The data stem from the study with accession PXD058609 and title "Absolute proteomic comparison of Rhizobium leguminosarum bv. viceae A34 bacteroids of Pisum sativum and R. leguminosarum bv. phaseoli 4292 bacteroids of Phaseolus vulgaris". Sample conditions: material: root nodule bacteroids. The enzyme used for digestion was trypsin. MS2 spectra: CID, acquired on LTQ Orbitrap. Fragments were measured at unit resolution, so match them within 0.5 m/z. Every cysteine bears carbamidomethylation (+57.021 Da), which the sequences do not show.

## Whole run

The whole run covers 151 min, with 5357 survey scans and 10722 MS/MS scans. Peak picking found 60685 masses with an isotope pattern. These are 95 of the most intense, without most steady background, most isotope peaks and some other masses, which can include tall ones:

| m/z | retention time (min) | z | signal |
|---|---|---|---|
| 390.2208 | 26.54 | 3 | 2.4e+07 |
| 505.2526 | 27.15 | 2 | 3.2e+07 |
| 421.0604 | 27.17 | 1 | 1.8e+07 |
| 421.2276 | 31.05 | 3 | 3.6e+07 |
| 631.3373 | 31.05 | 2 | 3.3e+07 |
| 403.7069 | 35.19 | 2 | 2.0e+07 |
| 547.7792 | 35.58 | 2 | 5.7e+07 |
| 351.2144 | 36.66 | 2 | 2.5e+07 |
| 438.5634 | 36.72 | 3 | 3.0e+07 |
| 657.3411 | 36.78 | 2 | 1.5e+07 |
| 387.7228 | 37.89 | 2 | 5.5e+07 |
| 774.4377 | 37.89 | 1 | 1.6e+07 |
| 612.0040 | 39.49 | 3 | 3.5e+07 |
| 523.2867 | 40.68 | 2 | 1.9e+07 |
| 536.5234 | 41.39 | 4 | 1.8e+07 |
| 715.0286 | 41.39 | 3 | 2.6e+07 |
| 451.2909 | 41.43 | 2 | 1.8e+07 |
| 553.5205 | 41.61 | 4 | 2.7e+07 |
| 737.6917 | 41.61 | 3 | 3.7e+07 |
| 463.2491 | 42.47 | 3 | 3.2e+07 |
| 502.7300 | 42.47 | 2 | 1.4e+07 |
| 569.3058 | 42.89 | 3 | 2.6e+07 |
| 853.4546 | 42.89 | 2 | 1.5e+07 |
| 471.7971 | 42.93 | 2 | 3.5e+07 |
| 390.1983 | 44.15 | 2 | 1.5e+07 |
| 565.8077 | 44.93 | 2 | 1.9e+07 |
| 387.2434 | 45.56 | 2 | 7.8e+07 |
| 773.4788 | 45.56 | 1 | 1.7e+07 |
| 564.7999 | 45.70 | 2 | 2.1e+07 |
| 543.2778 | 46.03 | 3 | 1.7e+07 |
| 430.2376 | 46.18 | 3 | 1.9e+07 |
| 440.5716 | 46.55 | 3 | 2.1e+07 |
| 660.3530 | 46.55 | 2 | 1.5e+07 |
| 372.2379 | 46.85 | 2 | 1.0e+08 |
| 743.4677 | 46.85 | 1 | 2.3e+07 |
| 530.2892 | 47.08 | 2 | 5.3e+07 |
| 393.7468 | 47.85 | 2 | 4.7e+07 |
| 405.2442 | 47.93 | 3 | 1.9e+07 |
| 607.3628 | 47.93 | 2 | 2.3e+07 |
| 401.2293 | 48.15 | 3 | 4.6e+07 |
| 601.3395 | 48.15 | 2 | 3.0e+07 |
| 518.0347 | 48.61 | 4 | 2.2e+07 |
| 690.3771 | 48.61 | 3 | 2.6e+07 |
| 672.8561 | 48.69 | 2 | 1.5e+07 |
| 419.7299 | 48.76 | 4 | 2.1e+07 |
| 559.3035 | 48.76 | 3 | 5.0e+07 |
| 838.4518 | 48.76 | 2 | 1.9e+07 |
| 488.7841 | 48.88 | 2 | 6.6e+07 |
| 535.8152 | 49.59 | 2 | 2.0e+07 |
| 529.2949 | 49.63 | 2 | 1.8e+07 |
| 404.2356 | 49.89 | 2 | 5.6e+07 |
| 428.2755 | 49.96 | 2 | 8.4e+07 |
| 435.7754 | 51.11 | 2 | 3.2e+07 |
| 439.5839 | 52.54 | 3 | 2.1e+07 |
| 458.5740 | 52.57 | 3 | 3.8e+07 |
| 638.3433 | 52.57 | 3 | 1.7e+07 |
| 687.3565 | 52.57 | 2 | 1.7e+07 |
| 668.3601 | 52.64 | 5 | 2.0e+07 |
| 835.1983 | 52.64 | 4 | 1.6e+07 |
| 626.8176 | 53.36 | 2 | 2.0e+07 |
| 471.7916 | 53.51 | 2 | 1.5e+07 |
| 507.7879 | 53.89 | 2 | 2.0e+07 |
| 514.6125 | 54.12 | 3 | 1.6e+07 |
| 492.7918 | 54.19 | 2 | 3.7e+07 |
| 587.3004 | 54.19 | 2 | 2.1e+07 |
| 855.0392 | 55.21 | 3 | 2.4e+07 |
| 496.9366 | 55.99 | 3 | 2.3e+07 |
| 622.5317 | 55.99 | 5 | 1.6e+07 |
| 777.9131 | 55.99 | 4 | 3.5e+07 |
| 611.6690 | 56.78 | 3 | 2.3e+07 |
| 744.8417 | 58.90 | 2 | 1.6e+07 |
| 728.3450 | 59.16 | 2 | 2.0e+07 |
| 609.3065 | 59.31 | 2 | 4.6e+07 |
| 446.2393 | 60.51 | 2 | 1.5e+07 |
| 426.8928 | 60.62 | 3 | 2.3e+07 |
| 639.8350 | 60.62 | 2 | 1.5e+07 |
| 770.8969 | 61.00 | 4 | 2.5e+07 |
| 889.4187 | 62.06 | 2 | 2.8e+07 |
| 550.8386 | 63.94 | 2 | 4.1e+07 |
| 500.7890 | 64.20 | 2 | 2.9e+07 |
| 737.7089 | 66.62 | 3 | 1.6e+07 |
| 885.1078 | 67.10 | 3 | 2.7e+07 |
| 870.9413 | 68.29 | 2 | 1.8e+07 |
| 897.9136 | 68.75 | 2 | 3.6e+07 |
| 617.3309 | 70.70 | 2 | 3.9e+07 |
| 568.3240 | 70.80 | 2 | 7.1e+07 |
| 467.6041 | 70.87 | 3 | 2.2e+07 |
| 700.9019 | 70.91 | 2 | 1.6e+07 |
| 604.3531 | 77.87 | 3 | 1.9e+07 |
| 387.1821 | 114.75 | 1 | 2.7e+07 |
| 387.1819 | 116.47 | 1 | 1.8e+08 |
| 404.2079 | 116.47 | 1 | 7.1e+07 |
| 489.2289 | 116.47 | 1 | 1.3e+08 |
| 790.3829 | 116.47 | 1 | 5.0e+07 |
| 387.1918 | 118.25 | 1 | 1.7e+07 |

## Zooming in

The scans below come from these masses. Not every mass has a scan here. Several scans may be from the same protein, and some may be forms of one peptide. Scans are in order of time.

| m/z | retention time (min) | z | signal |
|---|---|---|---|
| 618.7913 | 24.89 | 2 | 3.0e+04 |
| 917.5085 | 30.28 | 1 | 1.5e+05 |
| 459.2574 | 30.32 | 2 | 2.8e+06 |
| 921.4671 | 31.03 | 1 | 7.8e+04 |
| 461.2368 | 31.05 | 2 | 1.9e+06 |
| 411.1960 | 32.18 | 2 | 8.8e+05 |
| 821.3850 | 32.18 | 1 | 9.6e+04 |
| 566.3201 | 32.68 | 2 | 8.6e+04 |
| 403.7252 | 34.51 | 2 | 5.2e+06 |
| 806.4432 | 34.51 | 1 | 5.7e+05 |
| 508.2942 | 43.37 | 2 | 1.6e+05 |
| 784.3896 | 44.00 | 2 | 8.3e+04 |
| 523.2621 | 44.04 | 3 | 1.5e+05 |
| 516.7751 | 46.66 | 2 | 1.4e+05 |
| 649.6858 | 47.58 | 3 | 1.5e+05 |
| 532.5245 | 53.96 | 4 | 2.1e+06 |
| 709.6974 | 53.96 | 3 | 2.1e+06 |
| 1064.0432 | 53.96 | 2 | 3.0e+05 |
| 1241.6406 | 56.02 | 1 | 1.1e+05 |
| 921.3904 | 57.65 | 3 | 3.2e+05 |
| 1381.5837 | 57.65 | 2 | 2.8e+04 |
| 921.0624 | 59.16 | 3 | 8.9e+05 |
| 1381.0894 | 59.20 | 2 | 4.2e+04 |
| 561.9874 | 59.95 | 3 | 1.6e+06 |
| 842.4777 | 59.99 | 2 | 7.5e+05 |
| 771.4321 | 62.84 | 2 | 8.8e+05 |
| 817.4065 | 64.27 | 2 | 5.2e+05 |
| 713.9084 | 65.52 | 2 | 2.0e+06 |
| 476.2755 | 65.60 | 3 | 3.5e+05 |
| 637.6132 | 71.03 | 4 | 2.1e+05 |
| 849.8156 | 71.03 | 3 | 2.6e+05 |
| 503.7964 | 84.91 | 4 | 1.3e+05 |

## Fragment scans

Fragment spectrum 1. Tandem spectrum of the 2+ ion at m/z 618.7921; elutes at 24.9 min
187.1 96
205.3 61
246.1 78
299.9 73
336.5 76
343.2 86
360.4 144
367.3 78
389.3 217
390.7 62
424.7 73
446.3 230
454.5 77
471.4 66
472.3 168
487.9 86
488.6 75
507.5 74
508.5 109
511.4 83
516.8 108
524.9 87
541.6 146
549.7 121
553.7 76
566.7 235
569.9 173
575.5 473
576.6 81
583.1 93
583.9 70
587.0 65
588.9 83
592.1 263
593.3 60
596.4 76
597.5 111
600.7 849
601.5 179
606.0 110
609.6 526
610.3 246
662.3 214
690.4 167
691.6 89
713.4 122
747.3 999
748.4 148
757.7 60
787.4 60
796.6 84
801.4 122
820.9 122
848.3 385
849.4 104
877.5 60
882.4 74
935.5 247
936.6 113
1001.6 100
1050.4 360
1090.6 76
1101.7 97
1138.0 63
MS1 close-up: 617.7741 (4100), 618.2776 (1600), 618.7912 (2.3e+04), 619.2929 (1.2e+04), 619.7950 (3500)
Call: VSDSTGDSGANVK, 99%
Source protein: V-type proton ATPase subunit G (PHAVU_007G220600g, V7BJK5, Phaseolus vulgaris)
Marked peaks: 747.3: y8, 609.6: prec-H2O^2+, 575.5: y6, 848.3: y9, 1050.4: y11, 935.5: y10, 389.3: b4, 662.3: b7, 472.3: b5-H2O, 690.4: y7, 748.4: y8 iso1, 360.4: y3, 936.6: y10 iso1, 849.4: y9 iso1, 187.1: b2, 691.6: y7 iso1, 343.2: y3-NH3, 576.6: y6 iso1, 246.1: y2, 1090.6: b12, 488.6: y5, 424.7: y9^2+, 471.4: y5-NH3, 877.5: b10

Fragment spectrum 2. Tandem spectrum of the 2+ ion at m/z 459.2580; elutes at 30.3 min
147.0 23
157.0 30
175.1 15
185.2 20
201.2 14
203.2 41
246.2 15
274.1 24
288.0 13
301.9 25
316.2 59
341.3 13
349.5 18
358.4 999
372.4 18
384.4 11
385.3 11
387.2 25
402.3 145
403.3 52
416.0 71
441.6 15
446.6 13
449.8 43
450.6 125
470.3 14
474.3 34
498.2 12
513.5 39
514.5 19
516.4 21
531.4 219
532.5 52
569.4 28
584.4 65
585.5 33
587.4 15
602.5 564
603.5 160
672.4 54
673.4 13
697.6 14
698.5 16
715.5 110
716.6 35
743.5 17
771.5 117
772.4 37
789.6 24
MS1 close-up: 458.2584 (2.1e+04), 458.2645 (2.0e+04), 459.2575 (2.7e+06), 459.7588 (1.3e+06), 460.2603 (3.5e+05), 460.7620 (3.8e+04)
Call: SDIAERVK, 99%
Source protein: Acyl carrier protein AcpP (acpP, Q9RG22)
Marked peaks: 358.4: y6^2+, 602.5: y5, 531.4: y4, 603.5: y5 iso1, 402.3: y3, 450.6: prec-H2O^2+, 771.5: b7, 715.5: y6, 416.0: y7^2+, 584.4: y5-H2O, 316.2: b3, 672.4: b6, 403.3: y3 iso1, 532.5: y4 iso1, 203.2: b2, 513.5: y4-H2O, 772.4: b7 iso1, 716.6: y6 iso1, 585.5: y5-H2O iso1, 301.9: y5^2+, 387.2: b4, 147.0: y1, 516.4: b5, 185.2: b2-H2O, 246.2: y2, 673.4: b6 iso1

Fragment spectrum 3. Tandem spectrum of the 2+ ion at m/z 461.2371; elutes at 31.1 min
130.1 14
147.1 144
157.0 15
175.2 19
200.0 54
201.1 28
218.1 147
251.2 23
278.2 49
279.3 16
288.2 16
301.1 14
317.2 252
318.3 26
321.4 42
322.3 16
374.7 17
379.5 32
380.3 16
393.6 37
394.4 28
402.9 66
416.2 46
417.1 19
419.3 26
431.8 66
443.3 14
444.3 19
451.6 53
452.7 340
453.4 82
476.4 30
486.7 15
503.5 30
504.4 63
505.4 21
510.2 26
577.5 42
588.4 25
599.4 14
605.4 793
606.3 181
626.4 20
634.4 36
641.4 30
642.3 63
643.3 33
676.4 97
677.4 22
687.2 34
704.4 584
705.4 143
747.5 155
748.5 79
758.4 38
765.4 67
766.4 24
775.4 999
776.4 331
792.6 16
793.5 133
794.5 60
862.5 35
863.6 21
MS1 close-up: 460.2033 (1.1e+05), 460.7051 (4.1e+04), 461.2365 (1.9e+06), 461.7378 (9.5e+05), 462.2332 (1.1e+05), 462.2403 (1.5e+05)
Call: RMMGEVAK, 99%
Source protein: Thiamine pyrimidine synthase (BMW22_01400, A0A1L3Z4I8)
Marked peaks: 775.4: b7, 605.4: b5, 704.4: b6, 776.4: b7 iso1, 317.2: y3, 606.3: b5 iso1, 218.1: y2, 147.1: y1, 705.4: b6 iso1, 676.4: a6, 765.4: y7, 758.4: b7-NH3, 634.4: y6, 419.3: b3, 766.4: y7 iso1, 288.2: b2

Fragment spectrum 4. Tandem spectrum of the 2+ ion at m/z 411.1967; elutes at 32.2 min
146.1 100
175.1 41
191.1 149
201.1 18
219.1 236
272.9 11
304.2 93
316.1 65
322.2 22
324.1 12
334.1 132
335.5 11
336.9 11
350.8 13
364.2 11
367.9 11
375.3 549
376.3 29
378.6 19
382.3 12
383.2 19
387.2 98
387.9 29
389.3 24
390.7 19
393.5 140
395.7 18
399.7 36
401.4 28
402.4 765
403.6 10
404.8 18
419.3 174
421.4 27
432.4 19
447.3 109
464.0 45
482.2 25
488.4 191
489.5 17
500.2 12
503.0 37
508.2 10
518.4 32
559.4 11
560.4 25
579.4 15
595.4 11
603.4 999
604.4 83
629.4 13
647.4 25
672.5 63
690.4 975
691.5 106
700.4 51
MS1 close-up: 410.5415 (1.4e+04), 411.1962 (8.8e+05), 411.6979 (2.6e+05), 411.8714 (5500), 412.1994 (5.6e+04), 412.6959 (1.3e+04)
Call: MSDIAER, 99%
Source protein: Acyl carrier protein AcpP (acpP, Q9RG22)
Marked peaks: 603.4: y5, 690.4: y6, 402.4: prec-H2O^2+, 375.3: y3, 219.1: b2, 488.4: y4, 419.3: a4, 191.1: a2, 334.1: b3, 447.3: b4, 691.5: y6 iso1, 304.2: y2, 604.4: y5 iso1, 316.1: b3-H2O, 672.5: y6-H2O, 175.1: y1, 518.4: b5, 376.3: y3 iso1, 647.4: b6, 489.5: y4 iso1

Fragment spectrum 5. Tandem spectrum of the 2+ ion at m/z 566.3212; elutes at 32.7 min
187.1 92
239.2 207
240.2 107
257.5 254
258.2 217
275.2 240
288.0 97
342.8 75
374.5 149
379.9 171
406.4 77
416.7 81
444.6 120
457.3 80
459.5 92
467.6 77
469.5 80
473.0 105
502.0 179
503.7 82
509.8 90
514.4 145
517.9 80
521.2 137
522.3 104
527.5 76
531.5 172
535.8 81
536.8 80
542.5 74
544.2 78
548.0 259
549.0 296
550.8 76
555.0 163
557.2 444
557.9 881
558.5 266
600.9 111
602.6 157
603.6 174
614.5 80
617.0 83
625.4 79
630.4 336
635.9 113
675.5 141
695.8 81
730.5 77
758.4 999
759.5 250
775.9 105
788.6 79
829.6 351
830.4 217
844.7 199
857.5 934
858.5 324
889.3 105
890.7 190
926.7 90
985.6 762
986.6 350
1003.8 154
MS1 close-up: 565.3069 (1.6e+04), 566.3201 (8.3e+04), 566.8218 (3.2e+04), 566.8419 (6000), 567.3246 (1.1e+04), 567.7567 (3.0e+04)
Call: MRAATVQVQK, 80%; alternatively something unlisted, 20%
Source protein: Ancillary SecYEG translocon subunit (BA011_13770, A0A1B1CA71), if the peptide is right
Marked peaks: 758.4: b7, 857.5: b8, 985.6: b9, 557.2: prec-H2O^2+, 986.6: b9 iso1, 630.4: b6, 858.5: b8 iso1, 759.5: b7 iso1, 275.2: y2, 514.4: b5-NH3, 730.5: a7, 342.8: y6-H2O^2+

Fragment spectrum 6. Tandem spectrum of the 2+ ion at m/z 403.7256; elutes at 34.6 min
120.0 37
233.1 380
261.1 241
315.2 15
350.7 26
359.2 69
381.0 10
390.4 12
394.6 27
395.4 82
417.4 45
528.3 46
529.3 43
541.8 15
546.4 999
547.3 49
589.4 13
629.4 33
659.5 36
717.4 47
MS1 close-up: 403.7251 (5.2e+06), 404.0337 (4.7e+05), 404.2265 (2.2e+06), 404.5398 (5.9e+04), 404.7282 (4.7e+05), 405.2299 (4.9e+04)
Call: FIEKAQA, 99%
Source protein: Acyl carrier protein AcpP (acpP, Q9RG22)
Marked peaks: 546.4: y5, 233.1: a2, 261.1: b2, 547.3: y5 iso1, 717.4: b6, 528.3: y5-H2O, 417.4: y4, 659.5: y6, 589.4: b5

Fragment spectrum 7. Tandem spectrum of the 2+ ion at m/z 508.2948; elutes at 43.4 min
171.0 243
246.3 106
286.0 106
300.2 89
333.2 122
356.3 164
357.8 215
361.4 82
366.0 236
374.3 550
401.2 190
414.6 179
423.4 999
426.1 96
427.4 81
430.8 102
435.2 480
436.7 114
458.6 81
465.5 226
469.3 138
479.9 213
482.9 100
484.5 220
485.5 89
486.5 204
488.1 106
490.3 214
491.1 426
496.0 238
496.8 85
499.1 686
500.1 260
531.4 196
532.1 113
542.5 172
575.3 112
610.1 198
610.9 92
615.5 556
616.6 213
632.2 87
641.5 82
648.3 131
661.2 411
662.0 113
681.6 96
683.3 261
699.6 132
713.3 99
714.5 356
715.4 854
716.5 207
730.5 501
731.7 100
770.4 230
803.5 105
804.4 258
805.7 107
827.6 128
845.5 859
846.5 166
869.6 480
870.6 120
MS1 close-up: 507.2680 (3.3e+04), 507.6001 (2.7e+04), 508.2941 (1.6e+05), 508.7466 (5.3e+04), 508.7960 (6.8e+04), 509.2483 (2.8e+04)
Call: GLDDIKGAVK, 99%
Source protein: Succinate dehydrogenase iron-sulfur subunit (sdhB, A0A2K9Z964)
Marked peaks: 423.4: y8^2+, 845.5: y8, 499.1: prec-H2O^2+, 615.5: y6, 374.3: y4, 730.5: y7, 435.2: b9^2+, 869.6: b9, 171.0: b2, 366.0: y7^2+, 770.4: b8, 479.9: y9^2+, 616.6: y6 iso1, 401.2: b4, 846.5: y8 iso1, 356.3: y4-H2O, 827.6: y8-H2O, 870.6: b9 iso1, 246.3: y2, 731.7: y7 iso1, 300.2: y3-NH3

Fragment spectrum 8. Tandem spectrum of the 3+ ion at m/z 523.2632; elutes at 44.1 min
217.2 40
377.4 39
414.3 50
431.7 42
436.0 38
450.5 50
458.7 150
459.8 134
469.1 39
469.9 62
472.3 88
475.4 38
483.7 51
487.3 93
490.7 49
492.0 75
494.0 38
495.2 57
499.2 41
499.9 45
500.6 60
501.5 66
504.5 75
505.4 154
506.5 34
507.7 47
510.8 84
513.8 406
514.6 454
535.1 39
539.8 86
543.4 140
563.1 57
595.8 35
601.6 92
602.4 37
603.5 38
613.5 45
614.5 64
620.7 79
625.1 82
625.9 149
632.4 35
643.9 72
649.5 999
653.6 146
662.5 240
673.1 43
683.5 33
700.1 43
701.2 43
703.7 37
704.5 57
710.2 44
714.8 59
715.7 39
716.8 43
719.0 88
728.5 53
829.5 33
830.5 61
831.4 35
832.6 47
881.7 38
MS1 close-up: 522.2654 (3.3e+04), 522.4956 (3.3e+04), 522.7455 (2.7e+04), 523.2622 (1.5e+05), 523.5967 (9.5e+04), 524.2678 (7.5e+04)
Call: MLDKTYDSAAVEPK, 98%
Source protein: Valine--tRNA ligase (valS, A0A154IA28)
Marked peaks: 662.5: y12^2+, 653.6: y12-H2O^2+, 543.4: y5, 472.3: y4, 719.0: y13^2+, 539.8: b10-H2O^2+, 614.5: y6, 217.2: a2

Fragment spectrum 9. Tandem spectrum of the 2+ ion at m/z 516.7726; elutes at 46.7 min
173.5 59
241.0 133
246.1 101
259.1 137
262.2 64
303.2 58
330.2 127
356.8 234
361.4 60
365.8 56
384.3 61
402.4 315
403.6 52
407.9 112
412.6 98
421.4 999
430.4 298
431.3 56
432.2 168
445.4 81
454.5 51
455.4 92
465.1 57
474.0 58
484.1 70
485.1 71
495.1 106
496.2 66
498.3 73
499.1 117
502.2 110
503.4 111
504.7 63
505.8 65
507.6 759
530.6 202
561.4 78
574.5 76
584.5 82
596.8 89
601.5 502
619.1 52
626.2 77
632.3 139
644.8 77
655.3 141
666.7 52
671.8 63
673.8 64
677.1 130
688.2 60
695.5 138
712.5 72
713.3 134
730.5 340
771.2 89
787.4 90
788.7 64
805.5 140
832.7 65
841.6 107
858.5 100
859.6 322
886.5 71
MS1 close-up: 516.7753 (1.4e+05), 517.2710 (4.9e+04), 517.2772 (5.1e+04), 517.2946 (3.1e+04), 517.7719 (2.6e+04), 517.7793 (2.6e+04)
Call: [+42.0106]-MEEAKGVVK, 90%
Source protein: Stress-response A/B barrel domain-containing protein (PHAVU_009G108000g, V7AX63, Phaseolus vulgaris)
Marked peaks: 421.4: y8-H2O^2+, 507.6: prec-H2O^2+, 601.5: y6, 730.5: y7, 859.6: y8, 402.4: y4, 430.4: y8^2+, 432.2: b3, 503.4: b4, 841.6: y8-H2O, 246.1: y2, 858.5: a8, 787.4: b7, 584.5: y6-NH3, 712.5: y7-H2O, 886.5: b8, 384.3: y4-H2O, 303.2: b2, 365.8: y7^2+, 403.6: y4 iso1

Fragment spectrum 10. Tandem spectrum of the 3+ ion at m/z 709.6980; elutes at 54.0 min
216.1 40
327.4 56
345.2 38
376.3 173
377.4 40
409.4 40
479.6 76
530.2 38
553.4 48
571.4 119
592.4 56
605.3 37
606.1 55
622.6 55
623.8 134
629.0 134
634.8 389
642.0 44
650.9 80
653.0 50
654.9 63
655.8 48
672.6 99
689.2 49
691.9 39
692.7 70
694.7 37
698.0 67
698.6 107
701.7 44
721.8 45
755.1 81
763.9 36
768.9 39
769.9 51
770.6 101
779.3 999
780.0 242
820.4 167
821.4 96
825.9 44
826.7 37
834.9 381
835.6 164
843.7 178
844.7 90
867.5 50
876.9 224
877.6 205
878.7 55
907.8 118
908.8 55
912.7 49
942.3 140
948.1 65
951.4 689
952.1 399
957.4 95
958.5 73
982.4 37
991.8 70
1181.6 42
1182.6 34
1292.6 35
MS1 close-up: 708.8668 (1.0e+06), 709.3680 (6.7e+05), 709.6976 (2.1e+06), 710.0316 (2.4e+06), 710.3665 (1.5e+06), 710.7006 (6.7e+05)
Call: IISKEPSGAWTHDITDAASK, 99%
Source protein: Thiamine pyrimidine synthase (BMW22_01400, A0A1L3Z4I8)
Marked peaks: 779.3: y15^2+, 951.4: y18^2+, 634.8: y18^3+, 834.9: y16-H2O^2+ or y16-NH3^2+, 876.9: b16^2+, 843.7: y16^2+, 376.3: y4, 820.4: y8, 571.4: b5, 907.8: y17^2+, 821.4: y8 iso1, 957.4: y9, 958.5: y9 iso1, 592.4: y6, 769.9: y15-H2O^2+, 867.5: b16-H2O^2+, 553.4: b5-H2O, 216.1: y2-H2O, 377.4: y4 iso1

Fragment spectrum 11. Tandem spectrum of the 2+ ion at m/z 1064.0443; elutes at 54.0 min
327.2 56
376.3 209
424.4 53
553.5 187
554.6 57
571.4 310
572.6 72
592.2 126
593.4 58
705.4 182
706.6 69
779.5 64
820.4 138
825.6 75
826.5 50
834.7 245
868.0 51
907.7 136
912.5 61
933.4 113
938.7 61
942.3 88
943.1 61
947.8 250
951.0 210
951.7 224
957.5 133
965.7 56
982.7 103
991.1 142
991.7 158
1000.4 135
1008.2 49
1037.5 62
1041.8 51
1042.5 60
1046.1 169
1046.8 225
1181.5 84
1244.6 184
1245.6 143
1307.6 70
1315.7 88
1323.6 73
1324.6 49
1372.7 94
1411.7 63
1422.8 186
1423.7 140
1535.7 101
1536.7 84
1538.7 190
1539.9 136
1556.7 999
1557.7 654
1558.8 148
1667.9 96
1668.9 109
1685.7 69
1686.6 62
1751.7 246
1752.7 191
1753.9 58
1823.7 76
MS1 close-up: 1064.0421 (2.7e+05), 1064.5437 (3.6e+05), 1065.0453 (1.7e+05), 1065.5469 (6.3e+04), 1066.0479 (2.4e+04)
The same neutral mass as scan 10, at another charge and at about the same time. Recurring here: scan 10's b5, y4, y6, y8, y9, y17^2+ and y18^2+.
Call: IISKEPSGAWTHDITDAASK, 99%
Source protein: Thiamine pyrimidine synthase (BMW22_01400, A0A1L3Z4I8)
Marked peaks: 1556.7: y15, 1557.7: y15 iso1, 571.4: b5, 947.8: b18^2+, 1751.7: b16, 951.0: y18^2+, 376.3: y4, 1752.7: b16 iso1, 1538.7: y15-H2O, 553.5: b5-H2O, 1422.8: b13, 1244.6: y11, 705.4: y7, 1245.6: y11 iso1, 991.1: b19^2+, 1423.7: b13 iso1, 820.4: y8, 907.7: y17^2+, 957.5: y9, 592.2: y6, 1535.7: b14, 1667.9: y16-H2O, 1372.7: y13, 1315.7: y12, 1536.7: b14 iso1, 572.6: b5 iso1, 1307.6: b12, 706.6: y7 iso1, 1685.7: y16, 1686.6: y16 iso1, 593.4: y6 iso1, 554.6: b5-H2O iso1, 424.4: b4-H2O

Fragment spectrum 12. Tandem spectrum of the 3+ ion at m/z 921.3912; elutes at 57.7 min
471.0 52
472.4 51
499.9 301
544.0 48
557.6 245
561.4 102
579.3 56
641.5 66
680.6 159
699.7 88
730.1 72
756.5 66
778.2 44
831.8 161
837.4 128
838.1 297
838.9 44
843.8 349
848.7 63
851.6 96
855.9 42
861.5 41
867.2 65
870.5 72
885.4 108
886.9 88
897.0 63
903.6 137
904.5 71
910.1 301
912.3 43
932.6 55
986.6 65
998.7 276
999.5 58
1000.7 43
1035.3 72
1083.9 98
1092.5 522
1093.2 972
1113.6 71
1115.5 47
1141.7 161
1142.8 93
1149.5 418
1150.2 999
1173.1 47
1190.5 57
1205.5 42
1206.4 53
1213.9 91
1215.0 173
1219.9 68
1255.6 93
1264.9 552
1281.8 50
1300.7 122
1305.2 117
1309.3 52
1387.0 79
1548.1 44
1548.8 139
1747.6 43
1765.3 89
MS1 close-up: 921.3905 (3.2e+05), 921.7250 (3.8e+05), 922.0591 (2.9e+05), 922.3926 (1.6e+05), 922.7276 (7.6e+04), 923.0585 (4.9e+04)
Call: YATENPDEAAEIVMDN[+0.9840]GGQDDNHQK, 90%
Source protein: Thiamine pyrimidine synthase (BMW22_01400, A0A1L3Z4I8)
Marked peaks: 1264.9: y23^2+, 1092.5: y20^2+, 1149.5: y21^2+, 843.8: y23^3+, 499.9: y9^2+, 998.7: y9, 557.6: y10^2+, 680.6: y12^2+, 1083.9: y20-NH3^2+ or y20-H2O^2+, 1255.6: y23-H2O^2+, 1213.9: y22^2+, 886.9: y16^2+, 730.1: y13^2+, 1113.6: y10, 641.5: y5, 756.5: y6, 986.6: y18^2+, 999.5: y9 iso1, 579.3: b5

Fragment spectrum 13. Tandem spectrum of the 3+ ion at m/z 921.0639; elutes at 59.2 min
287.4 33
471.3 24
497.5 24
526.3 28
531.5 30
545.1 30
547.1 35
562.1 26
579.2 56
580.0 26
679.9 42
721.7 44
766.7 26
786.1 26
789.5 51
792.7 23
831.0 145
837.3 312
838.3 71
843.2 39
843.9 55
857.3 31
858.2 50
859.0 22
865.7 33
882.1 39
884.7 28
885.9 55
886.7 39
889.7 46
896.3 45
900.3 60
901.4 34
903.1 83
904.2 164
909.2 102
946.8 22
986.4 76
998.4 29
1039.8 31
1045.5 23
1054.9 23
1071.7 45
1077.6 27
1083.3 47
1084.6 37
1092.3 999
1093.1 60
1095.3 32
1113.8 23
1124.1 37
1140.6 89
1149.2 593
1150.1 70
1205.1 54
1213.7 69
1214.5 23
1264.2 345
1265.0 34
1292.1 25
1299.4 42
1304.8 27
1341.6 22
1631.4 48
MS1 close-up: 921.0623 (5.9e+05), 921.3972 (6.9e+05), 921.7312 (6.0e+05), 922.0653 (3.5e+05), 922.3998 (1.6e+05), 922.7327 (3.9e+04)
Compared with scan 12, the neutral mass is about 0.98 Da lighter. Recurring here: that scan's b5, y9, y20^2+, y21^2+ and y22^2+.
Call: YATENPDEAAEIVMDNGGQDDNHQK, 99%
Source protein: Thiamine pyrimidine synthase (BMW22_01400, A0A1L3Z4I8)
Marked peaks: 1092.3: y20^2+, 1149.2: y21^2+, 1264.2: y23^2+, 837.3: y23-H2O^3+, 1213.7: y22^2+, 579.2: b5, 885.9: y16^2+, 679.9: y12^2+, 998.4: y9, 526.3: y4, 580.0: b5 iso1, 786.1: y14^2+, 471.3: y8^2+

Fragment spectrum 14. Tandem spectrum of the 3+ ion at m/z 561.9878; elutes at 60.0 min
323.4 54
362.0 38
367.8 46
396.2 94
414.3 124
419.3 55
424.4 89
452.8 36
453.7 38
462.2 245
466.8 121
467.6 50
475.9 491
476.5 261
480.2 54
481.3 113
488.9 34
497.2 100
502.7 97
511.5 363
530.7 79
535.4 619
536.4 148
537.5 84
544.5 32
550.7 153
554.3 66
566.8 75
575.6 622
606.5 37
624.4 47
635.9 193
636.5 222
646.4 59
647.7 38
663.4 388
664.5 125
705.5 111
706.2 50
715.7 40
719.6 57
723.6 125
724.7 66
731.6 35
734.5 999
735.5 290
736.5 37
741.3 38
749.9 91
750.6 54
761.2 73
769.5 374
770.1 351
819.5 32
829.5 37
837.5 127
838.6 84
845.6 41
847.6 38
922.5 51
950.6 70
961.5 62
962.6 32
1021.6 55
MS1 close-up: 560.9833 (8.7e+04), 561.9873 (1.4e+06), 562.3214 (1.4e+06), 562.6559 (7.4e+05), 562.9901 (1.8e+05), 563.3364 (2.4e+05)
Call: EKGVPLVNIAQPYQK, 99%
Source protein: Thiamine pyrimidine synthase (BMW22_01400, A0A1L3Z4I8)
Marked peaks: 734.5: y6, 575.6: b11^2+, 535.4: y4, 475.9: b9^2+, 663.4: y5, 769.5: b14^2+, 511.5: b10^2+, 735.5: y6 iso1, 635.9: y11^2+, 536.4: y4 iso1, 837.5: b8, 664.5: y5 iso1, 723.6: b7, 414.3: b4, 466.8: b9-H2O^2+, 481.3: y8^2+, 705.5: b13^2+ or b7-H2O, 396.2: b4-H2O, 424.4: y7^2+, 838.6: b8 iso1, 950.6: b9, 724.7: b7 iso1, 961.5: y8, 646.4: y5-NH3, 419.3: b8^2+, 1021.6: b10, 624.4: b6, 367.8: y6^2+, 847.6: y7, 606.5: b6-H2O, 962.6: y8 iso1

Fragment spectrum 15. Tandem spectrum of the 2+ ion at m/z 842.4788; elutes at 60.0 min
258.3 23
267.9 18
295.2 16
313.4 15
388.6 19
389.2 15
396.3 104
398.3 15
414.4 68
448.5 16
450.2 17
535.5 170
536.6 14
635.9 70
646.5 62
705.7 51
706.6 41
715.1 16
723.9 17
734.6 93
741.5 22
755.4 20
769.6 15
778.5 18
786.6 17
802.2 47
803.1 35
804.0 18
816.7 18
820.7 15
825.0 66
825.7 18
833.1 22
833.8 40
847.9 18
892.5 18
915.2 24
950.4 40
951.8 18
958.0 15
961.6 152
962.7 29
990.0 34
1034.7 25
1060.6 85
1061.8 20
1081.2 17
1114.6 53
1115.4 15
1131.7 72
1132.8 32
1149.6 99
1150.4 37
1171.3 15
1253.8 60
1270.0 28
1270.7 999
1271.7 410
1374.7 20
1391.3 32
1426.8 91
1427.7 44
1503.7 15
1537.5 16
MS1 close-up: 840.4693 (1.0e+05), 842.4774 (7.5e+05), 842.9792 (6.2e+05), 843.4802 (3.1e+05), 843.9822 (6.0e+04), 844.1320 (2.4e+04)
The same neutral mass as scan 14, in a different charge state and at about the same time. Recurring here: scan 14's b4, b9, y4, y6, y8 and y11^2+.
Call: EKGVPLVNIAQPYQK, 99%
Source protein: Thiamine pyrimidine synthase (BMW22_01400, A0A1L3Z4I8)
Marked peaks: 1270.7: y11, 1271.7: y11 iso1, 535.5: y4, 961.6: y8, 396.3: b4-H2O, 1149.6: b11, 734.6: y6, 1426.8: y13, 1060.6: y9, 1131.7: b11-H2O, 635.9: y11^2+, 414.4: b4, 646.5: y5-NH3, 1253.8: y11-NH3, 1427.7: y13 iso1, 950.4: b9, 962.7: y8 iso1, 536.6: y4 iso1

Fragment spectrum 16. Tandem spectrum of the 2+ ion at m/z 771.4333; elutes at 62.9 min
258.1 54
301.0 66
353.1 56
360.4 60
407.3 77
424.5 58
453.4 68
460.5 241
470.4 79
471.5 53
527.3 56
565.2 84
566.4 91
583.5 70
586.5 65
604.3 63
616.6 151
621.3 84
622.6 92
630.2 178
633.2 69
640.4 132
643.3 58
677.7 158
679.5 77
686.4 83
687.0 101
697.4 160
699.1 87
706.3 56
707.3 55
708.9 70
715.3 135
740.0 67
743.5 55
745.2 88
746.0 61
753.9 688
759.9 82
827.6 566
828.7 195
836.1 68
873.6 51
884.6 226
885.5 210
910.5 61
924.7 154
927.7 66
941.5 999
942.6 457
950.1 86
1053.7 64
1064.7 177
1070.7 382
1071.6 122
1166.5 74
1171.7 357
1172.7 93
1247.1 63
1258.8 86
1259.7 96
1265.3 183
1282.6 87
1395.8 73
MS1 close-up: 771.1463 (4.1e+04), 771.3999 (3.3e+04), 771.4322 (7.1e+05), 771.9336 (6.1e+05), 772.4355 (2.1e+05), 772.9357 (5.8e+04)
Call: LGLSTEGGPNGVTVLK, 99%
Source protein: Thiamine pyrimidine synthase (BMW22_01400, A0A1L3Z4I8)
Marked peaks: 941.5: y10, 827.6: y8, 942.6: y10 iso1, 1070.7: y11, 1171.7: y12, 460.5: y4, 884.6: y9, 828.7: y8 iso1, 630.2: y13^2+, 1064.7: b12-H2O, 697.4: b8-H2O, 677.7: y14-H2O^2+, 924.7: y10-NH3, 616.6: y6, 715.3: b8 or y15^2+, 640.4: b7-H2O, 1071.6: y11 iso1, 1172.7: y12 iso1, 1282.6: b14, 1258.8: y13, 686.4: y14^2+, 1395.8: b15, 583.5: b6-H2O, 586.5: y12^2+, 1053.7: y11-NH3, 353.1: b4-H2O

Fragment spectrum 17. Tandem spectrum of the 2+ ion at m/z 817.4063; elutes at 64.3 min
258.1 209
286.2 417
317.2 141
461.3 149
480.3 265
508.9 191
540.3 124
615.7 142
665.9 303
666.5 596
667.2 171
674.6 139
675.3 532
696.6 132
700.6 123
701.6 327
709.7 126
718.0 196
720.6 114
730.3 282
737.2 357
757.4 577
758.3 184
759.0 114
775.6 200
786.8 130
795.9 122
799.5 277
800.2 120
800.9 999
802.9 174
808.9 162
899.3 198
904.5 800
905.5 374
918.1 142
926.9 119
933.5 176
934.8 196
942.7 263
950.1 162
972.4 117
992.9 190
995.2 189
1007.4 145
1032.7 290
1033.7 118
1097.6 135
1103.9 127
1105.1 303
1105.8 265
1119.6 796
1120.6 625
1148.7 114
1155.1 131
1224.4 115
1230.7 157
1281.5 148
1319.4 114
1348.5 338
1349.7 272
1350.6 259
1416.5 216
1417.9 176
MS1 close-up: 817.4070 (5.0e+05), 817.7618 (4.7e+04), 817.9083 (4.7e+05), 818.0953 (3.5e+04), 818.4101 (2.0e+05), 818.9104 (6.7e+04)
Call: WVTQSQFGGYYVAK, 99%
Source protein: Thiamine pyrimidine synthase (BMW22_01400, A0A1L3Z4I8)
Marked peaks: 904.5: y8, 1119.6: y10, 1120.6: y10 iso1, 757.4: y7, 286.2: b2, 905.5: y8 iso1, 1348.5: y12, 1032.7: y9, 730.3: b6, 1349.7: y12 iso1, 480.3: y4, 1416.5: b12, 258.1: a2, 758.3: y7 iso1, 317.2: y3, 700.6: y6, 1033.7: y9 iso1

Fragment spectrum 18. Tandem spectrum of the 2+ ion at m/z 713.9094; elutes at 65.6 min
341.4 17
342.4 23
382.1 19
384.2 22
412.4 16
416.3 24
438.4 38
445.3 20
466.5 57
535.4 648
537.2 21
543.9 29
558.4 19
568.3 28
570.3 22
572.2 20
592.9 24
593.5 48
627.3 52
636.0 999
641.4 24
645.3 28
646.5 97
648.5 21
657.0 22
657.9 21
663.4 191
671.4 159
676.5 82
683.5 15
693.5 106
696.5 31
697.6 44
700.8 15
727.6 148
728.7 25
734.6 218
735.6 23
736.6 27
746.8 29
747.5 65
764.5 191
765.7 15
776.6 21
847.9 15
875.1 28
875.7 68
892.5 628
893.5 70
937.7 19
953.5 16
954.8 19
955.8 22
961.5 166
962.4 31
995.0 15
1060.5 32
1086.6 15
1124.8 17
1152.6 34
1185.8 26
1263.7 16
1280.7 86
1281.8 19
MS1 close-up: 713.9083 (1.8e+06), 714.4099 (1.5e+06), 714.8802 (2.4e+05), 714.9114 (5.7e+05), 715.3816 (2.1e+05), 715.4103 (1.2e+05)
Compared with scan 14, this peptide measures about 257.14 Da lighter. Shared peaks include that scan's y4, y5, y6, y8 and y11^2+. Shifted by that mass: scan 14's b7 to 466.5 (b5 here), b9 to 693.5 (b7 here), b10 to 764.5 (b8 here).
Call: GVPLVNIAQPYQK, 99%
Source protein: Thiamine pyrimidine synthase (BMW22_01400, A0A1L3Z4I8)
Marked peaks: 636.0: y11^2+, 535.4: y4, 892.5: b9, 734.6: y6, 764.5: b8, 663.4: y5, 961.5: y8, 693.5: b7, 646.5: y5-NH3, 1280.7: b12, 676.5: b7-NH3, 893.5: b9 iso1, 747.5: b8-NH3, 466.5: b5, 1152.6: b11, 1060.5: y9, 962.4: y8 iso1, 645.3: y5-H2O, 735.6: y6 iso1, 1281.8: b12 iso1, 765.7: b8 iso1

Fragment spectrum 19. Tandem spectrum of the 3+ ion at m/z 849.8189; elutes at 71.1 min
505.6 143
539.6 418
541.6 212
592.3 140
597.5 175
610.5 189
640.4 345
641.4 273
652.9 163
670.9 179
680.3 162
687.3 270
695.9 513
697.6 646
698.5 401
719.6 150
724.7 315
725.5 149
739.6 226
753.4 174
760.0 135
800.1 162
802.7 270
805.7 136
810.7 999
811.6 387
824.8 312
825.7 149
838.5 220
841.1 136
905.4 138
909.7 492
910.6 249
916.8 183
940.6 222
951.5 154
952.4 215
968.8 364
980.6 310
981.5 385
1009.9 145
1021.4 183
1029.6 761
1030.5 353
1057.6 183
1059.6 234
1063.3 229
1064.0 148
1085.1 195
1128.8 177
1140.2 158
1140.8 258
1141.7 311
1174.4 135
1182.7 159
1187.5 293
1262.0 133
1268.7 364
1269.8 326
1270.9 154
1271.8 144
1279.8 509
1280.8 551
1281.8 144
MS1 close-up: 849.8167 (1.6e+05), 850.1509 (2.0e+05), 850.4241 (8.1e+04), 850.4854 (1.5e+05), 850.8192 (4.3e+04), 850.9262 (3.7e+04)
Call: LRELVITDSIQPTTAVLSAHNIR, 99%
Source protein: Ribose-phosphate pyrophosphokinase (prs, A0A179BSA6)
Marked peaks: 810.7: y7, 697.6: y6, 1279.8: y12, 909.7: y8, 539.6: y4, 811.6: y7 iso1, 1268.7: b11, 640.4: y12^2+, 1269.8: b11 iso1, 724.7: b6, 980.6: y9, 1187.5: b22^2+, 1140.8: b10, 910.6: y8 iso1, 940.6: b8, 541.6: y10^2+, 610.5: y5, 1182.7: y11, 725.5: b6 iso1, 592.3: y11^2+

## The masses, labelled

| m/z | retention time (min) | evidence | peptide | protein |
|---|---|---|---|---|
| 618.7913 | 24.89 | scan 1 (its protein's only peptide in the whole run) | VSDSTGDSGANVK | V-type proton ATPase subunit G (V7BJK5) (rests on one peptide) |
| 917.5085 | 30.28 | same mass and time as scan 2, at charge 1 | SDIAERVK | acpP |
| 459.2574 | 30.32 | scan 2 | SDIAERVK | acpP |
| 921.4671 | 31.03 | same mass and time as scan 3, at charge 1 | RMMGEVAK | Thiamine pyrimidine synthase (A0A1L3Z4I8) |
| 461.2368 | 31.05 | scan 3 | RMMGEVAK | Thiamine pyrimidine synthase (A0A1L3Z4I8) |
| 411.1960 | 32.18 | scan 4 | MSDIAER | acpP |
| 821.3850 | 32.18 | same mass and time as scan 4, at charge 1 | MSDIAER | acpP |
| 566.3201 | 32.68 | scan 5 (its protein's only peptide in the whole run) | MRAATVQVQK (uncertain) | Ancillary SecYEG translocon subunit (A0A1B1CA71), if the peptide is right (rests on one peptide) |
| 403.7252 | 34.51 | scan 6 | FIEKAQA | acpP |
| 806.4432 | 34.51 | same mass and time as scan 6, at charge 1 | FIEKAQA | acpP |
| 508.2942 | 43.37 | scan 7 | GLDDIKGAVK | sdhB |
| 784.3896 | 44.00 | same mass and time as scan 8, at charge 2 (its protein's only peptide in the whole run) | MLDKTYDSAAVEPK | valS (rests on one peptide) |
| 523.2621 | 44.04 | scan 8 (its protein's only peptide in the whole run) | MLDKTYDSAAVEPK | valS (rests on one peptide) |
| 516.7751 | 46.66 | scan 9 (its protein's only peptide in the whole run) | [+42.0106]-MEEAKGVVK | Stress-response A/B barrel domain-containing protein (V7AX63) (rests on one peptide) |
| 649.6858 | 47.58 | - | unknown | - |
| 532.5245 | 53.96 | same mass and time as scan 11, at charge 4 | IISKEPSGAWTHDITDAASK | Thiamine pyrimidine synthase (A0A1L3Z4I8) |
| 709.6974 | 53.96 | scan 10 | IISKEPSGAWTHDITDAASK | Thiamine pyrimidine synthase (A0A1L3Z4I8) |
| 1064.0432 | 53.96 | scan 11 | IISKEPSGAWTHDITDAASK | Thiamine pyrimidine synthase (A0A1L3Z4I8) |
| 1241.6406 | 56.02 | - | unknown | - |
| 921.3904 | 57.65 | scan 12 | YATENPDEAAEIVMDN[+0.9840]GGQDDNHQK | Thiamine pyrimidine synthase (A0A1L3Z4I8) |
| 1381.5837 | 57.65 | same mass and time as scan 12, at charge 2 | YATENPDEAAEIVMDN[+0.9840]GGQDDNHQK | Thiamine pyrimidine synthase (A0A1L3Z4I8) |
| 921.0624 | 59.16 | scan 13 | YATENPDEAAEIVMDNGGQDDNHQK | Thiamine pyrimidine synthase (A0A1L3Z4I8) |
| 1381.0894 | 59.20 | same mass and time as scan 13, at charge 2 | YATENPDEAAEIVMDNGGQDDNHQK | Thiamine pyrimidine synthase (A0A1L3Z4I8) |
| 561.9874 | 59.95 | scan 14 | EKGVPLVNIAQPYQK | Thiamine pyrimidine synthase (A0A1L3Z4I8) |
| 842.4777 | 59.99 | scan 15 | EKGVPLVNIAQPYQK | Thiamine pyrimidine synthase (A0A1L3Z4I8) |
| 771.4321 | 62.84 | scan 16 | LGLSTEGGPNGVTVLK | Thiamine pyrimidine synthase (A0A1L3Z4I8) |
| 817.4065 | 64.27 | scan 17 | WVTQSQFGGYYVAK | Thiamine pyrimidine synthase (A0A1L3Z4I8) |
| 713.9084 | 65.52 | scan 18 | GVPLVNIAQPYQK | Thiamine pyrimidine synthase (A0A1L3Z4I8) |
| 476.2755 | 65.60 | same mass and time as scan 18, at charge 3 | GVPLVNIAQPYQK | Thiamine pyrimidine synthase (A0A1L3Z4I8) |
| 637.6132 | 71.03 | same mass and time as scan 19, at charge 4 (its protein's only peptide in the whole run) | LRELVITDSIQPTTAVLSAHNIR | prs (rests on one peptide) |
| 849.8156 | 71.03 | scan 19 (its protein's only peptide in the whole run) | LRELVITDSIQPTTAVLSAHNIR | prs (rests on one peptide) |
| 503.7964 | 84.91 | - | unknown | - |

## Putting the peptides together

- Scans 2, 4 and 6: 3 peptides of Acyl carrier protein AcpP (acpP, Q9RG22). These scans cover residues 1-9 and 72-78 of its 78 residues.
- Scans 3, 10, 11, 12, 13, 14, 15, 16, 17 and 18: 7 peptides of Thiamine pyrimidine synthase (BMW22_01400, A0A1L3Z4I8). These scans cover residues 32-45, 92-106, 148-163, 246-278 and 304-323 of its 323 residues.